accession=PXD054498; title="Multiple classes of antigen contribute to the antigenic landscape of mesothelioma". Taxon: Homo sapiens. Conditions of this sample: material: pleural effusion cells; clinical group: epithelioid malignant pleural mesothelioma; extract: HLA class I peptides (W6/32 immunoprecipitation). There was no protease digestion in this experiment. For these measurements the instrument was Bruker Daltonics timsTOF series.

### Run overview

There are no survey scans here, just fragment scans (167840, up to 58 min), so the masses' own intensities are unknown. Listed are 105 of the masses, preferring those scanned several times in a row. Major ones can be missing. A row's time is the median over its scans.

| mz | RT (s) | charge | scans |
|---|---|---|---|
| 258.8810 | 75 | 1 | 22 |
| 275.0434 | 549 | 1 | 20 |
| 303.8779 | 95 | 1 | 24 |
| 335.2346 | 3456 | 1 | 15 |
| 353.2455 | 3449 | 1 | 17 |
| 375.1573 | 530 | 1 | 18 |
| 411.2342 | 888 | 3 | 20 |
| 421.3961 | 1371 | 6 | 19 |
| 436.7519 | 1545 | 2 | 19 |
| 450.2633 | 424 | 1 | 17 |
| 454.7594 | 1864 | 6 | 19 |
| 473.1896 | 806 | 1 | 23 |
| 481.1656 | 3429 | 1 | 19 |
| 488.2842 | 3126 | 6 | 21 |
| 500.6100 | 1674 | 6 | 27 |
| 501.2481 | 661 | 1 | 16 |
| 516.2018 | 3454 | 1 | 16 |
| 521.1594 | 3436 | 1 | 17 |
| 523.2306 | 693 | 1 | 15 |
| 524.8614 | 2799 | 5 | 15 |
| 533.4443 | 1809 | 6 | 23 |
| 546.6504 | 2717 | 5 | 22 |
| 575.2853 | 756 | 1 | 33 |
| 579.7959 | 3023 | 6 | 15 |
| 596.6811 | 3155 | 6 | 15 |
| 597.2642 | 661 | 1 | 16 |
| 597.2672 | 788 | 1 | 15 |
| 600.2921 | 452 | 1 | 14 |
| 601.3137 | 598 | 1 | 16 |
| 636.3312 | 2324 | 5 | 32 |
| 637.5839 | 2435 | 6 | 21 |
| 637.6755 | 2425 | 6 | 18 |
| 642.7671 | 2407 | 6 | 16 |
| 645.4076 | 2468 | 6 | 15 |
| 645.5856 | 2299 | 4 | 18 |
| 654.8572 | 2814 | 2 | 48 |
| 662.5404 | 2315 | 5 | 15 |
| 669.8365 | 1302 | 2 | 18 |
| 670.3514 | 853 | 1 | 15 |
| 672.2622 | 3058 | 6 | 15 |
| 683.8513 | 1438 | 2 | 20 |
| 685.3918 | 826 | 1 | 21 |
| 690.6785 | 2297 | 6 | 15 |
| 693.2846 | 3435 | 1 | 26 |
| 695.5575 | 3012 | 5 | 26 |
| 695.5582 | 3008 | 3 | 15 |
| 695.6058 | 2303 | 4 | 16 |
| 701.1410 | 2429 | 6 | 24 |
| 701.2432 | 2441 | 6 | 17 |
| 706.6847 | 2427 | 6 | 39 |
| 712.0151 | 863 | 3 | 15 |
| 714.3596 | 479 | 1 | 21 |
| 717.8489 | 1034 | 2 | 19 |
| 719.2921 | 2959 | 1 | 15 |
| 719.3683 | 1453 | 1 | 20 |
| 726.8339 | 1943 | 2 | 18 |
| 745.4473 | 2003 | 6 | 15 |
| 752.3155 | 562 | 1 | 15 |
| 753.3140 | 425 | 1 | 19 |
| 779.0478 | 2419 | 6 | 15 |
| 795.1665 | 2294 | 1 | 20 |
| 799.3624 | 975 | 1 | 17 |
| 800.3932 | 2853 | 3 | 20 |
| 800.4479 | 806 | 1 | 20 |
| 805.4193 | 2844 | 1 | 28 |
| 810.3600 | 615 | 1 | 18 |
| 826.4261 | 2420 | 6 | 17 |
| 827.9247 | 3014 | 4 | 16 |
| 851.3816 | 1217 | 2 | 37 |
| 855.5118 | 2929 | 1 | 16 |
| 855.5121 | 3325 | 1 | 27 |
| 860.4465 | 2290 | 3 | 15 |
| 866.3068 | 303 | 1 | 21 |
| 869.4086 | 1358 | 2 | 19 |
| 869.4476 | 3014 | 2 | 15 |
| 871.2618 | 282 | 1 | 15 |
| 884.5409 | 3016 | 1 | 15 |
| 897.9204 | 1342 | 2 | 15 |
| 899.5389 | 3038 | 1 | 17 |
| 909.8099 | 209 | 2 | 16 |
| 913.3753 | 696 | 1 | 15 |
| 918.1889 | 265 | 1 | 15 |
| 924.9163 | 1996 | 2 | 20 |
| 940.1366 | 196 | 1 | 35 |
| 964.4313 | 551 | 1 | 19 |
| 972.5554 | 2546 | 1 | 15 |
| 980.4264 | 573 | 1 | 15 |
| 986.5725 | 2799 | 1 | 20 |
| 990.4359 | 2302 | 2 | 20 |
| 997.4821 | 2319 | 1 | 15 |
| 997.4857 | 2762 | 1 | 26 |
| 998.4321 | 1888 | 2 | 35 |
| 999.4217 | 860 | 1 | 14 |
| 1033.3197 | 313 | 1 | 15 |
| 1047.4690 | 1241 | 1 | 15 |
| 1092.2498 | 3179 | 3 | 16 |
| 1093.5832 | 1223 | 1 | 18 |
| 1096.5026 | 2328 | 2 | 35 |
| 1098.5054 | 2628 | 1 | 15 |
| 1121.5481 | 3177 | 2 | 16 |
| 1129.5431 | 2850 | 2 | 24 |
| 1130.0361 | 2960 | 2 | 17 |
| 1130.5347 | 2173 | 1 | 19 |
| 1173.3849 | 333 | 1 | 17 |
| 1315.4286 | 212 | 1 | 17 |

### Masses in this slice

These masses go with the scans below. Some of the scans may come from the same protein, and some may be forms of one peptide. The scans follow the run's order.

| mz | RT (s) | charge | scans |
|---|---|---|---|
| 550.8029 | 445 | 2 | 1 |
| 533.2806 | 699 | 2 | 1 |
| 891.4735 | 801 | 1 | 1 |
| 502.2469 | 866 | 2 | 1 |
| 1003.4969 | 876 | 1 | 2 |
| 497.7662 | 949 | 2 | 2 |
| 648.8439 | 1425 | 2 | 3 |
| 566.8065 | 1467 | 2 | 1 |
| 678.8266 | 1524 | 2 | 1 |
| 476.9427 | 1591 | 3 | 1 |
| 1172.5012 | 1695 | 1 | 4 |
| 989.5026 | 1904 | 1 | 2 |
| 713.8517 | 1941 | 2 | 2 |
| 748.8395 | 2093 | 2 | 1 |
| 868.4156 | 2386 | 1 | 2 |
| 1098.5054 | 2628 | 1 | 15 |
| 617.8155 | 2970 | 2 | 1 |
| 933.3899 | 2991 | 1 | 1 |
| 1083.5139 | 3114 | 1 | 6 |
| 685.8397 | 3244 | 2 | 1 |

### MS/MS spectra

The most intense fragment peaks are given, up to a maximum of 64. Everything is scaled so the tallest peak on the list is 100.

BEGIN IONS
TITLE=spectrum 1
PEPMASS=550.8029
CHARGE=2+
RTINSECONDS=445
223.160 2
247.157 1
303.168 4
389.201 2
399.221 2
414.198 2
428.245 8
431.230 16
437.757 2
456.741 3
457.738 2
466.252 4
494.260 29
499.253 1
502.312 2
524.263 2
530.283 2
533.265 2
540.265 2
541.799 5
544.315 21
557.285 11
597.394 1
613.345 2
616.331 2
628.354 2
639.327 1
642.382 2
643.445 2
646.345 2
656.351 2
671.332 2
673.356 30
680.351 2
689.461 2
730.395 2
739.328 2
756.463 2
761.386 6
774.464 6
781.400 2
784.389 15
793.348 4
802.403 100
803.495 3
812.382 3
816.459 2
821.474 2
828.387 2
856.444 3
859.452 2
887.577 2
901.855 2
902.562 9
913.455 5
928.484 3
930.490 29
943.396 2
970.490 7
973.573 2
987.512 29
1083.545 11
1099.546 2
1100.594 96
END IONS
Proposed sequence: IGKEEIQQR 99%
Protein: Spectrin alpha chain, non-erythrocytic 1 (SPTAN1, Q13813)
Peak assignments: 428.245: b4, 431.230: y3, 456.741: y7-H2O++, 494.260: y8++, 499.253: internal EIQQ, 540.265: b5-NH3, 541.799: prec-H2O++, 544.315: y4, 557.285: b5, 673.356: y5, 781.400: b7-NH3, 784.389: y6-H2O, 802.403: y6, 913.455: y7-NH3, 930.490: y7, 970.490: y8-NH3, 987.512: y8, 1100.594: prec

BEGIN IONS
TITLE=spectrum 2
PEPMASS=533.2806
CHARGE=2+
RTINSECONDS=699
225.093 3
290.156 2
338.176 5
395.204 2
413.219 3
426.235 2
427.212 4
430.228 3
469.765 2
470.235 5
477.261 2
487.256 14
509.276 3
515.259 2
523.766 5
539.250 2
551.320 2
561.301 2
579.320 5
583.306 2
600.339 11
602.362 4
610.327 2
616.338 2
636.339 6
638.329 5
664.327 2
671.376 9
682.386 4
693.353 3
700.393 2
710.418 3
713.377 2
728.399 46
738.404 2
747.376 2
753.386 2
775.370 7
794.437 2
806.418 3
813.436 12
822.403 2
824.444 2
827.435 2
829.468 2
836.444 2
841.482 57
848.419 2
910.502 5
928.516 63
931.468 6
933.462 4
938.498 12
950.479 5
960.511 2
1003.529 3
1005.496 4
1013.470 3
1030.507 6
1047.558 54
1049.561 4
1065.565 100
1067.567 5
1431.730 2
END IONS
Proposed sequence: HSIGALGPTGR 90%
Protein: Serine palmitoyltransferase 2 (SPTLC2, O15270)
Peak assignments: 225.093: b2, 290.156: b6++, 338.176: b3, 395.204: b4, 413.219: y4-NH3, 430.228: y4, 470.235: y5-NH3, 487.256: y5, 551.320: a6, 561.301: b6-H2O, 579.320: b6, 583.306: y6-NH3, 600.339: y6, 636.339: b7, 671.376: y7, 728.399: y8, 824.444: y9-NH3, 841.482: y9, 910.502: y10-H2O, 928.516: y10, 1065.565: prec

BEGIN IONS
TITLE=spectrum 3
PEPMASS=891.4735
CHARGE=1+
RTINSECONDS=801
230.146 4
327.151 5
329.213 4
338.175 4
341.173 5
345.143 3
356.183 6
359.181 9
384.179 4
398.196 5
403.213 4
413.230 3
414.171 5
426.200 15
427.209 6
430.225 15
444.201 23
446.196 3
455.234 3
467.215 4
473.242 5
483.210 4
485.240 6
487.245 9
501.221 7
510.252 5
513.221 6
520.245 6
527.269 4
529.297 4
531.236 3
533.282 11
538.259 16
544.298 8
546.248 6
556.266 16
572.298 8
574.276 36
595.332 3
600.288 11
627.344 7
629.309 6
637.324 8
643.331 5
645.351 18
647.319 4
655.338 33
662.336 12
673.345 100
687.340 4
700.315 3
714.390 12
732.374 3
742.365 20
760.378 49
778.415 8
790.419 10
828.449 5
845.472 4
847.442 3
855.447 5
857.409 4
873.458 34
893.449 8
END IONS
Proposed sequence: TKEAGSVSL 99%
Protein: Spectrin alpha chain, non-erythrocytic 1 (SPTAN1, Q13813)
Peak assignments: 230.146: b2, 359.181: b3, 430.225: b4, 487.245: b5, 533.282: y6, 556.266: b6-H2O, 574.276: b6, 645.351: a7, 655.338: b7-H2O, 662.336: y7, 673.345: b7, 732.374: a8, 742.365: b8-H2O, 760.378: b8, 790.419: y8, 873.458: prec-H2O

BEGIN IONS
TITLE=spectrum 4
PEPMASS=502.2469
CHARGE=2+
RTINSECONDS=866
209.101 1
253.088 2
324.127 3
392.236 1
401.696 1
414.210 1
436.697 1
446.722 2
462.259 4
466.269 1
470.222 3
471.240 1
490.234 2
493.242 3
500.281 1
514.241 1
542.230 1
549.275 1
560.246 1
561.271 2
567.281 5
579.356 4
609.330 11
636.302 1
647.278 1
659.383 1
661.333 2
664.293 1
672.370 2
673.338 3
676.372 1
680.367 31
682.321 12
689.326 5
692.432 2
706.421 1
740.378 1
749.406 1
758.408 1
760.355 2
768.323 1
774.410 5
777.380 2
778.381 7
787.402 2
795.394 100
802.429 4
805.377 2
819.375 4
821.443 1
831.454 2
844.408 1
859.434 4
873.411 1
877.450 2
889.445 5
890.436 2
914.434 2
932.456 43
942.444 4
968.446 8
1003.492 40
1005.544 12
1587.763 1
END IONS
Proposed sequence: AHDAFRSSL 99%
Protein: Spectrin alpha chain, non-erythrocytic 1 (SPTAN1, Q13813)
Peak assignments: 209.101: b2, 253.088: internal HD, 324.127: b3, 436.697: b8++, 462.259: y4, 490.234: internal DAFR, 493.242: prec-H2O++, 514.241: a5, 542.230: b5, 609.330: y5, 680.367: y6, 777.380: y7-H2O, 795.394: y7, 914.434: y8-H2O, 932.456: y8, 1003.492: prec

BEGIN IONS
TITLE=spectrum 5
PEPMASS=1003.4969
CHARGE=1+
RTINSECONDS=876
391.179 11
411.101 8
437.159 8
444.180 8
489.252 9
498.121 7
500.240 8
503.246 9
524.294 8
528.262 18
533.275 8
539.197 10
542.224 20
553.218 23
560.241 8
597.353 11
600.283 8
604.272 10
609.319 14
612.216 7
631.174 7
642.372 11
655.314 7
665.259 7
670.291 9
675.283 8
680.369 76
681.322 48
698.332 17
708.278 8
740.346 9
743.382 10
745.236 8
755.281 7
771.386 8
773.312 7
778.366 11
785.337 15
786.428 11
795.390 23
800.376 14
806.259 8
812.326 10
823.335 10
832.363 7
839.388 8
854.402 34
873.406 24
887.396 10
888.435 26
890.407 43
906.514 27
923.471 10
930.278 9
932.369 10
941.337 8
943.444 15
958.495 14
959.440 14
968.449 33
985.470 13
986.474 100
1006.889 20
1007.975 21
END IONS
The same neutral mass as scan 4, in a different charge state and at about the same time. Shared peaks include scan 4's b5, y5, y6 and y7.
Proposed sequence: AHDAFRSSL 99%
Protein: Spectrin alpha chain, non-erythrocytic 1 (SPTAN1, Q13813)
Peak assignments: 542.224: b5, 609.319: y5, 680.369: y6, 681.322: b6-NH3, 698.332: b6, 778.366: y7-NH3, 785.337: b7, 795.390: y7, 854.402: b8-H2O, 985.470: prec-H2O, 986.474: prec-NH3

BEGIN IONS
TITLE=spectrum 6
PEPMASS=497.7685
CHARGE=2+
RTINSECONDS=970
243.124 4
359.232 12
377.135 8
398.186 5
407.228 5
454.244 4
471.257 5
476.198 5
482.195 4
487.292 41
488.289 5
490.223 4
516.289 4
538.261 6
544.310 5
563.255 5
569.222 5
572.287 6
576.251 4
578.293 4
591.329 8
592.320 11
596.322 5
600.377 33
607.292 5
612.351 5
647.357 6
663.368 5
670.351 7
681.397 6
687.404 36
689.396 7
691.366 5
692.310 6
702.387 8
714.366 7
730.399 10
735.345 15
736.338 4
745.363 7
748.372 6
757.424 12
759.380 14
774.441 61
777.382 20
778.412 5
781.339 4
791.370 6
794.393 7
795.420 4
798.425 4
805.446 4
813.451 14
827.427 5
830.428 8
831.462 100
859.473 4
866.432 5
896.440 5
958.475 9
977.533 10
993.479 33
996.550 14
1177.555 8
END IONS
Proposed sequence: YGSSIQALR 99%
Protein: Spectrin alpha chain, non-erythrocytic 1 (SPTAN1, Q13813)
Peak assignments: 359.232: y3, 377.135: b4-H2O, 407.228: y8-H2O++, 487.292: y4, 488.289: y4 13C, 490.223: b5-H2O, 600.377: y5, 687.404: y6, 757.424: y7-NH3, 774.441: y7, 813.451: y8-H2O, 831.462: y8

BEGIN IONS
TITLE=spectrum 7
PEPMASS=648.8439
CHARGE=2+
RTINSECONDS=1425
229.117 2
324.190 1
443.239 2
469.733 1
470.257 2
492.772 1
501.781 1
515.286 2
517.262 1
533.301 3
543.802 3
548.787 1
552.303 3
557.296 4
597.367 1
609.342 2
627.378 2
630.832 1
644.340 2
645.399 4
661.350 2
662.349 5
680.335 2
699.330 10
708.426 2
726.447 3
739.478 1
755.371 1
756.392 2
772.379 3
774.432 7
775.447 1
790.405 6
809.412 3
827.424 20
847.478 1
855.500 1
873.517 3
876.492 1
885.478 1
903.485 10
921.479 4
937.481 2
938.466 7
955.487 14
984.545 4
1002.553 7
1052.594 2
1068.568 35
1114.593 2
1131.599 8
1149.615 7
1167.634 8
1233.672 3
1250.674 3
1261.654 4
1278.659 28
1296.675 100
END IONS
Proposed sequence: EVLQKKFEEF 99%
Protein: Spectrin alpha chain, non-erythrocytic 1 (SPTAN1, Q13813)
Peak assignments: 229.117: b2, 324.190: b3-H2O, 469.733: y7-NH3++, 470.257: b4, 492.772: b8-H2O++, 501.781: b8++, 533.301: internal KKFE, 557.296: b9-H2O++, 699.330: y5, 726.447: b6, 809.412: y6-H2O, 827.424: y6, 855.500: b7-H2O, 873.517: b7, 937.481: y7-H2O, 955.487: y7, 984.545: b8-H2O, 1002.553: b8, 1068.568: y8, 1131.599: b9, 1149.615: y9-H2O, 1167.634: y9, 1296.675: prec

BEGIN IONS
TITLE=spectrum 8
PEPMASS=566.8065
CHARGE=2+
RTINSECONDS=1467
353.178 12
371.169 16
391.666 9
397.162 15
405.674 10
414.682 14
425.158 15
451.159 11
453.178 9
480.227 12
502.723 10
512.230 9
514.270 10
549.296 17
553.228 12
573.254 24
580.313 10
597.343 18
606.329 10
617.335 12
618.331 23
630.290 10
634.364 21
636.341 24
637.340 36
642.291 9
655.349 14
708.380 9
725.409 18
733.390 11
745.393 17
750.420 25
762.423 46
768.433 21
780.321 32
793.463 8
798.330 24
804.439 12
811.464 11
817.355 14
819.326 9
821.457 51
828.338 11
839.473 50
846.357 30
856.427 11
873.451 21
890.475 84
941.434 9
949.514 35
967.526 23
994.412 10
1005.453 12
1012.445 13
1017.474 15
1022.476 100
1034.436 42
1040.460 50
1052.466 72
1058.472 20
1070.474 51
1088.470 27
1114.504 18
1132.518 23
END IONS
Proposed sequence: EIQQRLAQF 99%
Protein: Spectrin alpha chain, non-erythrocytic 1 (SPTAN1, Q13813)
Peak assignments: 353.178: b3-H2O, 617.335: y5-NH3, 634.364: y5, 637.340: b5-H2O, 655.349: b5, 745.393: y6-NH3, 750.420: b6-H2O, 762.423: y6, 768.433: b6, 811.464: a7, 821.457: b7-H2O, 839.473: b7, 873.451: y7-NH3, 890.475: y7, 949.514: b8-H2O, 967.526: b8

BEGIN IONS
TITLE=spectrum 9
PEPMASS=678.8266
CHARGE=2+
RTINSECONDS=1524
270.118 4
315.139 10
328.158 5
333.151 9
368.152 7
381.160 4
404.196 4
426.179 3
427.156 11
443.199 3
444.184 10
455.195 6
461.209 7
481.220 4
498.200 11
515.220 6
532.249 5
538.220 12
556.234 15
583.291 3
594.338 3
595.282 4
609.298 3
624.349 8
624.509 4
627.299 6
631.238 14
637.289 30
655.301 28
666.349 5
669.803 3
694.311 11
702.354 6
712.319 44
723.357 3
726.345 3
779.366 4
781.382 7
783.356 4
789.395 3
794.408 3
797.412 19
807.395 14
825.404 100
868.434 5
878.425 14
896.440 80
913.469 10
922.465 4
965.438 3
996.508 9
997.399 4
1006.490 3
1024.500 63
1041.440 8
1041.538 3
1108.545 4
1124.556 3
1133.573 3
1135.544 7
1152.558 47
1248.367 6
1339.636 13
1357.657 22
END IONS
Proposed sequence: TEHSTVGLAQQW 99%
Protein: Spectrin alpha chain, non-erythrocytic 1 (SPTAN1, Q13813)
Peak assignments: 315.139: y2-H2O, 328.158: b6++, 333.151: y2, 368.152: b3, 404.196: b8-H2O++, 443.199: y3-H2O, 444.184: y3-NH3, 461.209: y3, 515.220: y4-NH3, 532.249: y4, 538.220: b5-H2O, 556.234: b5, 627.299: a6, 637.289: b6-H2O, 655.301: b6, 694.311: b7-H2O, 702.354: y6, 712.319: b7, 797.412: a8, 807.395: b8-H2O, 825.404: b8, 878.425: b9-H2O, 896.440: b9, 996.508: a10, 1006.490: b10-H2O, 1024.500: b10, 1108.545: y10-H2O, 1124.556: a11, 1135.544: b11-NH3, 1152.558: b11

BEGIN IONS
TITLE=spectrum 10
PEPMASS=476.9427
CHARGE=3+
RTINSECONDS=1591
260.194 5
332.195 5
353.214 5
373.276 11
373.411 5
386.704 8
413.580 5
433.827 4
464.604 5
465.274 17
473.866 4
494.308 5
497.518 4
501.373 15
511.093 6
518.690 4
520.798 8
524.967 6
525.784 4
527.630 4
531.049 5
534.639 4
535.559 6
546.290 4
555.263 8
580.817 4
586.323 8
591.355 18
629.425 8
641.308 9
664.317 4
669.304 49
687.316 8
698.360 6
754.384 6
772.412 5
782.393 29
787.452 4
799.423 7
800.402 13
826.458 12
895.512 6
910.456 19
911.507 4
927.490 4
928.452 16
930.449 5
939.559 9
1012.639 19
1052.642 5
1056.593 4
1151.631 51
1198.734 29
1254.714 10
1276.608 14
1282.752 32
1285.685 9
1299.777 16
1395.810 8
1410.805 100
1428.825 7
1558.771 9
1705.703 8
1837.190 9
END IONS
Proposed sequence: ETWRNLQKIIK 99%
Protein: Spectrin alpha chain, non-erythrocytic 1 (SPTAN1, Q13813)
Peak assignments: 260.194: y2, 373.276: y3, 501.373: y4, 555.263: b4-H2O, 591.355: y9-NH3++, 629.425: y5, 669.304: b5-H2O, 687.316: b5, 772.412: a6, 782.393: b6-H2O, 800.402: b6, 910.456: b7-H2O, 928.452: b7, 1012.639: y8, 1151.631: b9-H2O, 1198.734: y9, 1299.777: y10, 1428.825: prec

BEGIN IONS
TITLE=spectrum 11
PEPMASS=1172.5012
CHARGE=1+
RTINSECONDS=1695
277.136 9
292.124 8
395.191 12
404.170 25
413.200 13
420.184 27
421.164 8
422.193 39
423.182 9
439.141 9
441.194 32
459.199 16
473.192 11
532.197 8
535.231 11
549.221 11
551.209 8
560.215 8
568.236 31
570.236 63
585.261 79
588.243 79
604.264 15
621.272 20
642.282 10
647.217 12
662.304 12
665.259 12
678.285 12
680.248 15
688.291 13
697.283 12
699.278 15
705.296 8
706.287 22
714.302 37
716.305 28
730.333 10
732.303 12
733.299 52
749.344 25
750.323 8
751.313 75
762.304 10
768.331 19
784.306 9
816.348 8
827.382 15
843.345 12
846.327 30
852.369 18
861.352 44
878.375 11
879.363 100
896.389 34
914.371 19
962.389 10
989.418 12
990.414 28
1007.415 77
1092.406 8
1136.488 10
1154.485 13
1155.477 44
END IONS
Proposed sequence: EESLEYQQF 99%
Protein: Spectrin alpha chain, non-erythrocytic 1 (SPTAN1, Q13813)
Peak assignments: 292.124: internal YQ, 420.184: internal YQQ, 421.164: internal EYQ, 422.193: y3, 441.194: b4-H2O, 459.199: b4, 549.221: internal EYQQ, 568.236: y4-NH3, 570.236: b5-H2O, 585.261: y4, 588.243: b5, 697.283: y5-NH3, 714.302: y5, 733.299: b6-H2O, 751.313: b6, 827.382: y6, 861.352: b7-H2O, 879.363: b7, 896.389: y7-H2O, 989.418: b8-H2O, 1007.415: b8, 1154.485: prec-H2O, 1155.477: prec-NH3

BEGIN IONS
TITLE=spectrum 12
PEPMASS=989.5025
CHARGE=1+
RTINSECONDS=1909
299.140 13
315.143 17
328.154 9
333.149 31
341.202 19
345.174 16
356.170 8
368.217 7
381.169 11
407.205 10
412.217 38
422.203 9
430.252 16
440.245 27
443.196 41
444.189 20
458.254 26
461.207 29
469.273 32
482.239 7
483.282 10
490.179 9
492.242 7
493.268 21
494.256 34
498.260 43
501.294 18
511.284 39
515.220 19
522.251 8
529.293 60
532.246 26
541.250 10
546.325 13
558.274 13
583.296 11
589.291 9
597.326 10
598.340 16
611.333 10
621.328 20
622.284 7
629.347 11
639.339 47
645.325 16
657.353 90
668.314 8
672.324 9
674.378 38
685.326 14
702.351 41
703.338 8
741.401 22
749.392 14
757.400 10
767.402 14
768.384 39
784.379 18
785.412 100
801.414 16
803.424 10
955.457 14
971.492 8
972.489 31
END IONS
Relative to scan 9, the neutral mass is about 367.14 Da lighter. Shared peaks include scan 9's y2, y3, y4 and y6. Moved by the same mass: scan 9's b7 to 345.174 (b4 here), b8 to 458.254 (b5 here), b9 to 529.293 (b6 here), b10 to 657.353 (b7 here), b11 to 785.412 (b8 here).
Proposed sequence: STVGLAQQW 99%
Protein: Spectrin alpha chain, non-erythrocytic 1 (SPTAN1, Q13813)
Peak assignments: 315.143: y2-H2O, 328.154: internal AQQ, 333.149: y2, 345.174: b4, 440.245: b5-H2O, 443.196: y3-H2O, 458.254: b5, 461.207: y3, 501.294: a6, 511.284: b6-H2O, 515.220: y4-NH3, 529.293: b6, 532.246: y4, 629.347: a7, 639.339: b7-H2O, 645.325: y5, 657.353: b7, 685.326: y6-NH3, 702.351: y6, 767.402: b8-H2O, 768.384: b8-NH3, 784.379: y7-NH3, 785.412: b8, 801.414: y7, 971.492: prec-H2O, 972.489: prec-NH3

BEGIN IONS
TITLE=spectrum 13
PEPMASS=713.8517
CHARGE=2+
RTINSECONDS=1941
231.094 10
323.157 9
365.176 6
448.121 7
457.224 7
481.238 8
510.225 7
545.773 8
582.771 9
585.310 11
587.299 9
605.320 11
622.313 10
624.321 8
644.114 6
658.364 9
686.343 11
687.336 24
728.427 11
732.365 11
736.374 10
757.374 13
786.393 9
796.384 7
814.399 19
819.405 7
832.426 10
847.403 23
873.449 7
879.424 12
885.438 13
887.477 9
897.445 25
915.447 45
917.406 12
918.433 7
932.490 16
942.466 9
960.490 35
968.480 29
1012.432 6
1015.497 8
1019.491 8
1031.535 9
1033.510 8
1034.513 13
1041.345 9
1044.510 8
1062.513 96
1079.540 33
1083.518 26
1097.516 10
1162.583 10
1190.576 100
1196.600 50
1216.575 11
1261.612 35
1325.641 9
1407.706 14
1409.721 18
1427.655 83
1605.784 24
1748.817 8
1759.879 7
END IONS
Proposed sequence: TEIDARAGTFQAF 99%
Protein: Spectrin alpha chain, non-erythrocytic 1 (SPTAN1, Q13813)
Peak assignments: 231.094: b2, 365.176: y3, 622.313: b12-H2O++, 686.343: b6, 757.374: b7, 796.384: b8-H2O, 814.399: b8, 879.424: y8-H2O, 897.445: y8, 915.447: b9, 968.480: y9, 1034.513: a10, 1044.510: b10-H2O, 1062.513: b10, 1083.518: y10, 1162.583: a11, 1190.576: b11, 1196.600: y11, 1261.612: b12, 1325.641: y12

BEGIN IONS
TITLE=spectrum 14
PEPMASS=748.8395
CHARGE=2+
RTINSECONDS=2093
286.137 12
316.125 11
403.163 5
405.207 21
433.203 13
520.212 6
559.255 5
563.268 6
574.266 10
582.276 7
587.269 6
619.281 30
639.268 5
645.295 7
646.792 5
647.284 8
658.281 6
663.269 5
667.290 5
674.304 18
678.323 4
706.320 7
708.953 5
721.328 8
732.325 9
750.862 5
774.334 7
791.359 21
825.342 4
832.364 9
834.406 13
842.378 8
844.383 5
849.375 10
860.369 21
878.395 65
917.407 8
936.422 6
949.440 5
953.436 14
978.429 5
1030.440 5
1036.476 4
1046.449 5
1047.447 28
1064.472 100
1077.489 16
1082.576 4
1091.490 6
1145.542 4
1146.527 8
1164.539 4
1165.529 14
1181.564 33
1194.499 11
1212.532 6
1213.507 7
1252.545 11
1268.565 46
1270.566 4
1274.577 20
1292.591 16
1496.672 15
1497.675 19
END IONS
Proposed sequence: VEGFWSKDQSQW 99%
Protein: Activity-dependent neuroprotector homeobox protein (ADNP, Q9H2P0)
Peak assignments: 286.137: b3, 316.125: y2-NH3, 403.163: y3-NH3, 405.207: a4, 433.203: b4, 520.212: internal EGFW, 619.281: b5, 646.792: b11++, 663.269: y5, 678.323: a6, 706.320: b6, 774.334: y6-NH3, 791.359: y6, 834.406: b7, 860.369: y7-H2O, 878.395: y7, 949.440: b8, 1046.449: y8-H2O, 1047.447: y8-NH3, 1064.472: y8, 1077.489: b9, 1146.527: b10-H2O, 1164.539: b10, 1194.499: y9-NH3, 1268.565: y10, 1274.577: b11-H2O, 1292.591: b11, 1496.672: prec, 1497.675: prec 13C

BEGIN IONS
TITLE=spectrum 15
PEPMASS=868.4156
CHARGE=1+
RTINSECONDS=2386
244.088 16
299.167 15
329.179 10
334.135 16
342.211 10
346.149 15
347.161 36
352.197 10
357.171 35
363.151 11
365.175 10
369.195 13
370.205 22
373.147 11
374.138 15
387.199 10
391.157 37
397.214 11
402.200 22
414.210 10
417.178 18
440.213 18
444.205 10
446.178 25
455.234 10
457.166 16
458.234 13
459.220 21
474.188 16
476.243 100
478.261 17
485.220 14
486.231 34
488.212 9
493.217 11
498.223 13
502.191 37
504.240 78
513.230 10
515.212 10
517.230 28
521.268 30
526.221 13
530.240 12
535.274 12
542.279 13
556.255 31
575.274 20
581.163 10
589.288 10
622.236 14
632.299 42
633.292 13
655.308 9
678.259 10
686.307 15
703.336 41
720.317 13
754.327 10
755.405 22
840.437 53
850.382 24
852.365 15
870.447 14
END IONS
Proposed sequence: FDAGLQAF 60%; or DFQIQAF 35%
More than one sequence is compatible with the scan.
Protein: Spectrin alpha chain, non-erythrocytic 1 (SPTAN1, Q13813), if the peptide is right
Peak assignments for the leading candidate: 244.088: internal DAG, 299.167: internal GLQ, 334.135: b3, 357.171: internal DAGL, 365.175: y3, 370.205: internal AGLQ, 373.147: b4-H2O, 391.157: b4, 476.243: a5, 478.261: y4, 486.231: b5-H2O, 504.240: b5, 535.274: y5, 589.288: y6-NH3, 632.299: b6, 633.292: b6 13C, 686.307: b7-NH3, 703.336: b7

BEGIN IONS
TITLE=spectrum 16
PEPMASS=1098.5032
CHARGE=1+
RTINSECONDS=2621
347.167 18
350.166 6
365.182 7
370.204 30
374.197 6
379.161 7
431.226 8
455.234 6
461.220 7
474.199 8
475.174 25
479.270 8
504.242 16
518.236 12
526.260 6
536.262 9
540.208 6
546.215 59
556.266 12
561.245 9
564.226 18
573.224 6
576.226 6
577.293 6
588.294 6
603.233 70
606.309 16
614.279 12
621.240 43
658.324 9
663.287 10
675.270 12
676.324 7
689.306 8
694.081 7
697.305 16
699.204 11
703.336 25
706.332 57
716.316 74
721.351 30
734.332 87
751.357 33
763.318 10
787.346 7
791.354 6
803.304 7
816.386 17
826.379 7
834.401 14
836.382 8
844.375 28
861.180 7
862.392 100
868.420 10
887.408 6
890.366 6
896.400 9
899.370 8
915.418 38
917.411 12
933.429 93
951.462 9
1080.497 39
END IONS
Proposed sequence: ETFDAGLQAF 99%
Protein: Spectrin alpha chain, non-erythrocytic 1 (SPTAN1, Q13813)
Peak assignments: 347.167: y3-H2O, 350.166: a3, 365.182: y3, 370.204: internal AGLQ, 546.215: b5-H2O, 564.226: b5, 603.233: b6-H2O, 621.240: b6, 703.336: y7-H2O, 706.332: a7, 716.316: b7-H2O, 721.351: y7, 734.332: b7, 834.401: a8, 844.375: b8-H2O, 862.392: b8, 868.420: y8, 915.418: b9-H2O, 933.429: b9, 951.462: y9-H2O, 1080.497: prec-H2O

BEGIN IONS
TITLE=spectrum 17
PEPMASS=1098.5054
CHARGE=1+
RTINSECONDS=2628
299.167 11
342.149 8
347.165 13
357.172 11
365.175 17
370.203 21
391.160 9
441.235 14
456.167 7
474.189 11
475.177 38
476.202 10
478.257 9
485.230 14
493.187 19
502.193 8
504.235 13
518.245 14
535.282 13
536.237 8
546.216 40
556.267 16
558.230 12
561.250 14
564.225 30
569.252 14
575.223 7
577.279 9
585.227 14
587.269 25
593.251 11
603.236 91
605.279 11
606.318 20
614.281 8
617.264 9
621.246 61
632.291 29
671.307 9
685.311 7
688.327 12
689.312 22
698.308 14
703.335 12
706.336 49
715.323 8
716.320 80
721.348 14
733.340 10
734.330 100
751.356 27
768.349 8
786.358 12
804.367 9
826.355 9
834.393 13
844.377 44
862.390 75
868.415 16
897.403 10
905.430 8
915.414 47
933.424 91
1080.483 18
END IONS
Same precursor as scan 16 and at about the same time. Recurring here: that scan's b5, b6, b7, b8, b9, y3, y7 and y8.
Proposed sequence: ETFDAGLQAF 99%
Protein: Spectrin alpha chain, non-erythrocytic 1 (SPTAN1, Q13813)
Peak assignments: 299.167: internal GLQ, 347.165: y3-H2O, 357.172: internal DAGL, 365.175: y3, 370.203: internal AGLQ, 391.160: internal FDAG, 478.257: y4, 493.187: b4, 535.282: y5, 536.237: a5, 546.216: b5-H2O, 564.225: b5, 593.251: a6, 603.236: b6-H2O, 606.318: y6, 621.246: b6, 703.335: y7-H2O, 706.336: a7, 716.320: b7-H2O, 721.348: y7, 734.330: b7, 834.393: a8, 844.377: b8-H2O, 862.390: b8, 868.415: y8, 905.430: a9, 915.414: b9-H2O, 933.424: b9, 1080.483: prec-H2O

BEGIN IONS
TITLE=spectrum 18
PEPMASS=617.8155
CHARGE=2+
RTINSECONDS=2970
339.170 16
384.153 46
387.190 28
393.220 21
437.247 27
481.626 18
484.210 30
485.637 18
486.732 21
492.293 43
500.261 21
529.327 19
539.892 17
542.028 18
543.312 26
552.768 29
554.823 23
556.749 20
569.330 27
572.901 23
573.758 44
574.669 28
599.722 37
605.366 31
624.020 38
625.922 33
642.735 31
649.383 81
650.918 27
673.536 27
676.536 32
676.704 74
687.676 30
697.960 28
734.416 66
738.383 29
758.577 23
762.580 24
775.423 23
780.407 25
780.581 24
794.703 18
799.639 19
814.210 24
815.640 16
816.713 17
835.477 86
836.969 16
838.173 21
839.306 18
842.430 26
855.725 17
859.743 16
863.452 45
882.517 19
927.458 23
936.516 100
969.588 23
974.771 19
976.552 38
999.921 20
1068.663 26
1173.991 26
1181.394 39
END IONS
Proposed sequence: EELEELVARF 90%
Protein: Serine palmitoyltransferase 2 (SPTLC2, O15270)
Peak assignments: 393.220: y3, 492.293: y4, 605.366: y5, 734.416: y6, 842.430: b7, 863.452: y7, 976.552: y8

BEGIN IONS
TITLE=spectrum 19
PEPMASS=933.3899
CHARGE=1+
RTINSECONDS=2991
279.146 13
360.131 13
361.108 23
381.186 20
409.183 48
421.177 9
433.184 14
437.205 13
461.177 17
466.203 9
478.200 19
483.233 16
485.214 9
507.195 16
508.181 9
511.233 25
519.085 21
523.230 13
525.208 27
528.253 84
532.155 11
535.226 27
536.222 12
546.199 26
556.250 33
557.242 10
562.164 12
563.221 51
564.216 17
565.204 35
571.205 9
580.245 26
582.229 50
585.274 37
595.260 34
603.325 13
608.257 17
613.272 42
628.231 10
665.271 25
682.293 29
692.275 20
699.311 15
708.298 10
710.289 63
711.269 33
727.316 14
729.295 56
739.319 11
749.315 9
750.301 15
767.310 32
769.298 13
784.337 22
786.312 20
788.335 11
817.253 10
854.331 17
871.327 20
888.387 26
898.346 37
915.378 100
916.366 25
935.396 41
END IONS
Proposed sequence: FGFGFGNGM 99%
Protein: A-kinase anchor protein 8-like (AKAP8L, Q9ULX6)
Peak assignments: 360.131: y4-H2O, 381.186: a4, 409.183: b4, 508.181: y5-NH3, 525.208: y5, 528.253: a5, 556.250: b5, 565.204: y6-NH3, 582.229: y6, 585.274: a6, 595.260: b6-H2O, 613.272: b6, 699.311: a7, 710.289: b7-NH3, 727.316: b7, 729.295: y7, 767.310: b8-NH3, 769.298: y8-NH3, 784.337: b8, 786.312: y8, 915.378: prec-H2O, 916.366: prec-NH3

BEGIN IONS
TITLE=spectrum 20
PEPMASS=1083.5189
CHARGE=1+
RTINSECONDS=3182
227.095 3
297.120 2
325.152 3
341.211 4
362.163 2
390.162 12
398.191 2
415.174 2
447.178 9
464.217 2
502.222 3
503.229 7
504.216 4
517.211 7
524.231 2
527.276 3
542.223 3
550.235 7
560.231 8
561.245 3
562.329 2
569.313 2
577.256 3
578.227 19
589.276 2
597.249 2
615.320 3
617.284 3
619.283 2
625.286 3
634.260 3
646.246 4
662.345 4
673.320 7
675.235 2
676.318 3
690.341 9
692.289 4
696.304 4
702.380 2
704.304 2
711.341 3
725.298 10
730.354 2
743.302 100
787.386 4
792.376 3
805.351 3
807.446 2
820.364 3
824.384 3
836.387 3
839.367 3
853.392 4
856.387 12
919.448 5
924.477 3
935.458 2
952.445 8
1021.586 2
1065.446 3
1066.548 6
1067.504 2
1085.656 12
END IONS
Proposed sequence: NIIPEYGMF 60%; or VAGLPEGYMF 30%
More than one sequence is compatible with the scan.
Protein: A-kinase anchor protein 8-like (AKAP8L, Q9ULX6), if the peptide is right
Peak assignments for the leading candidate: 297.120: y2, 341.211: b3, 390.162: internal PEY, 447.178: internal PEYG, 517.211: y4, 578.227: internal PEYGM, 646.246: y5, 702.380: a6, 725.298: y6-H2O, 730.354: b6, 743.302: y6, 787.386: b7, 856.387: y7

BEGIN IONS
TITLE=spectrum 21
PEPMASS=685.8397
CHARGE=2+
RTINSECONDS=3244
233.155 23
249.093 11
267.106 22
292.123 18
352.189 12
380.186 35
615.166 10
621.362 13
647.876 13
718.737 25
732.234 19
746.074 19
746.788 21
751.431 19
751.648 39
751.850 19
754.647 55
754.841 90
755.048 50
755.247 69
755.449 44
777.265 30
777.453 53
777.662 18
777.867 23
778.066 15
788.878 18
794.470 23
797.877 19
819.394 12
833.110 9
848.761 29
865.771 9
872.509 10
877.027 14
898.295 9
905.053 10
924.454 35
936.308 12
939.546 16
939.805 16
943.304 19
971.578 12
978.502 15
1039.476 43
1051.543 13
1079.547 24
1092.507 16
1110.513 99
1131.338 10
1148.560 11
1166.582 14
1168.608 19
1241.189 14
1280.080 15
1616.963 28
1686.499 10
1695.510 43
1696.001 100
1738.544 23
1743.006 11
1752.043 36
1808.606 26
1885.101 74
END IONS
Proposed sequence: FLADFRDLTSW 95%
Protein: Spectrin alpha chain, non-erythrocytic 1 (SPTAN1, Q13813)
Peak assignments: 292.123: y2, 380.186: y6-H2O++, 924.454: y7, 978.502: b8, 1039.476: y8, 1051.543: a9, 1079.547: b9, 1092.507: y9-H2O, 1110.513: y9, 1148.560: b10-H2O, 1166.582: b10

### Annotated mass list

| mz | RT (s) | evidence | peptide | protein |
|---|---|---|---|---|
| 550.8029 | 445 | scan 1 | IGKEEIQQR | SPTAN1 |
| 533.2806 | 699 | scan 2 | HSIGALGPTGR | SPTLC2 |
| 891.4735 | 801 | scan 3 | TKEAGSVSL | SPTAN1 |
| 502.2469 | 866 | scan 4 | AHDAFRSSL | SPTAN1 |
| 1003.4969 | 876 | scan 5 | AHDAFRSSL | SPTAN1 |
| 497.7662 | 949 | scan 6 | YGSSIQALR | SPTAN1 |
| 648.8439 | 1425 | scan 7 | EVLQKKFEEF | SPTAN1 |
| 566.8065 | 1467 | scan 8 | EIQQRLAQF | SPTAN1 |
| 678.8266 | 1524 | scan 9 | TEHSTVGLAQQW | SPTAN1 |
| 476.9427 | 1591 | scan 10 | ETWRNLQKIIK | SPTAN1 |
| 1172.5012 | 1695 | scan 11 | EESLEYQQF | SPTAN1 |
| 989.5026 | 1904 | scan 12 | STVGLAQQW | SPTAN1 |
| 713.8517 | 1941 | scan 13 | TEIDARAGTFQAF | SPTAN1 |
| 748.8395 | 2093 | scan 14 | VEGFWSKDQSQW | ADNP |
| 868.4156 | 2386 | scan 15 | FDAGLQAF (uncertain) | SPTAN1, if the peptide is right |
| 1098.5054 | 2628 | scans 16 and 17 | ETFDAGLQAF | SPTAN1 |
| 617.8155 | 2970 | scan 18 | EELEELVARF | SPTLC2 |
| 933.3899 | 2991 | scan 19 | FGFGFGNGM | AKAP8L |
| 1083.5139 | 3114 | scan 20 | NIIPEYGMF (uncertain) | AKAP8L, if the peptide is right |
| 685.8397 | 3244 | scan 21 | FLADFRDLTSW | SPTAN1 |

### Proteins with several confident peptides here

- Scans 1, 3, 4, 5, 6, 7, 8, 9, 10, 11, 12, 13, 16, 17 and 21: 13 peptides of Spectrin alpha chain, non-erythrocytic 1 (SPTAN1, Q13813). These scans cover residues 185-194, 366-376, 942-950, 1056-1064, 1386-1398, 1836-1848, 1867-1875, 2019-2028, 2132-2140, 2177-2187 and 2283-2294 of its 2472 residues. Scan 15 may belong here too.
- Scans 2 and 18: 2 peptides of Serine palmitoyltransferase 2 (SPTLC2, O15270). These scans cover residues 217-226 and 347-357 of its 562 residues.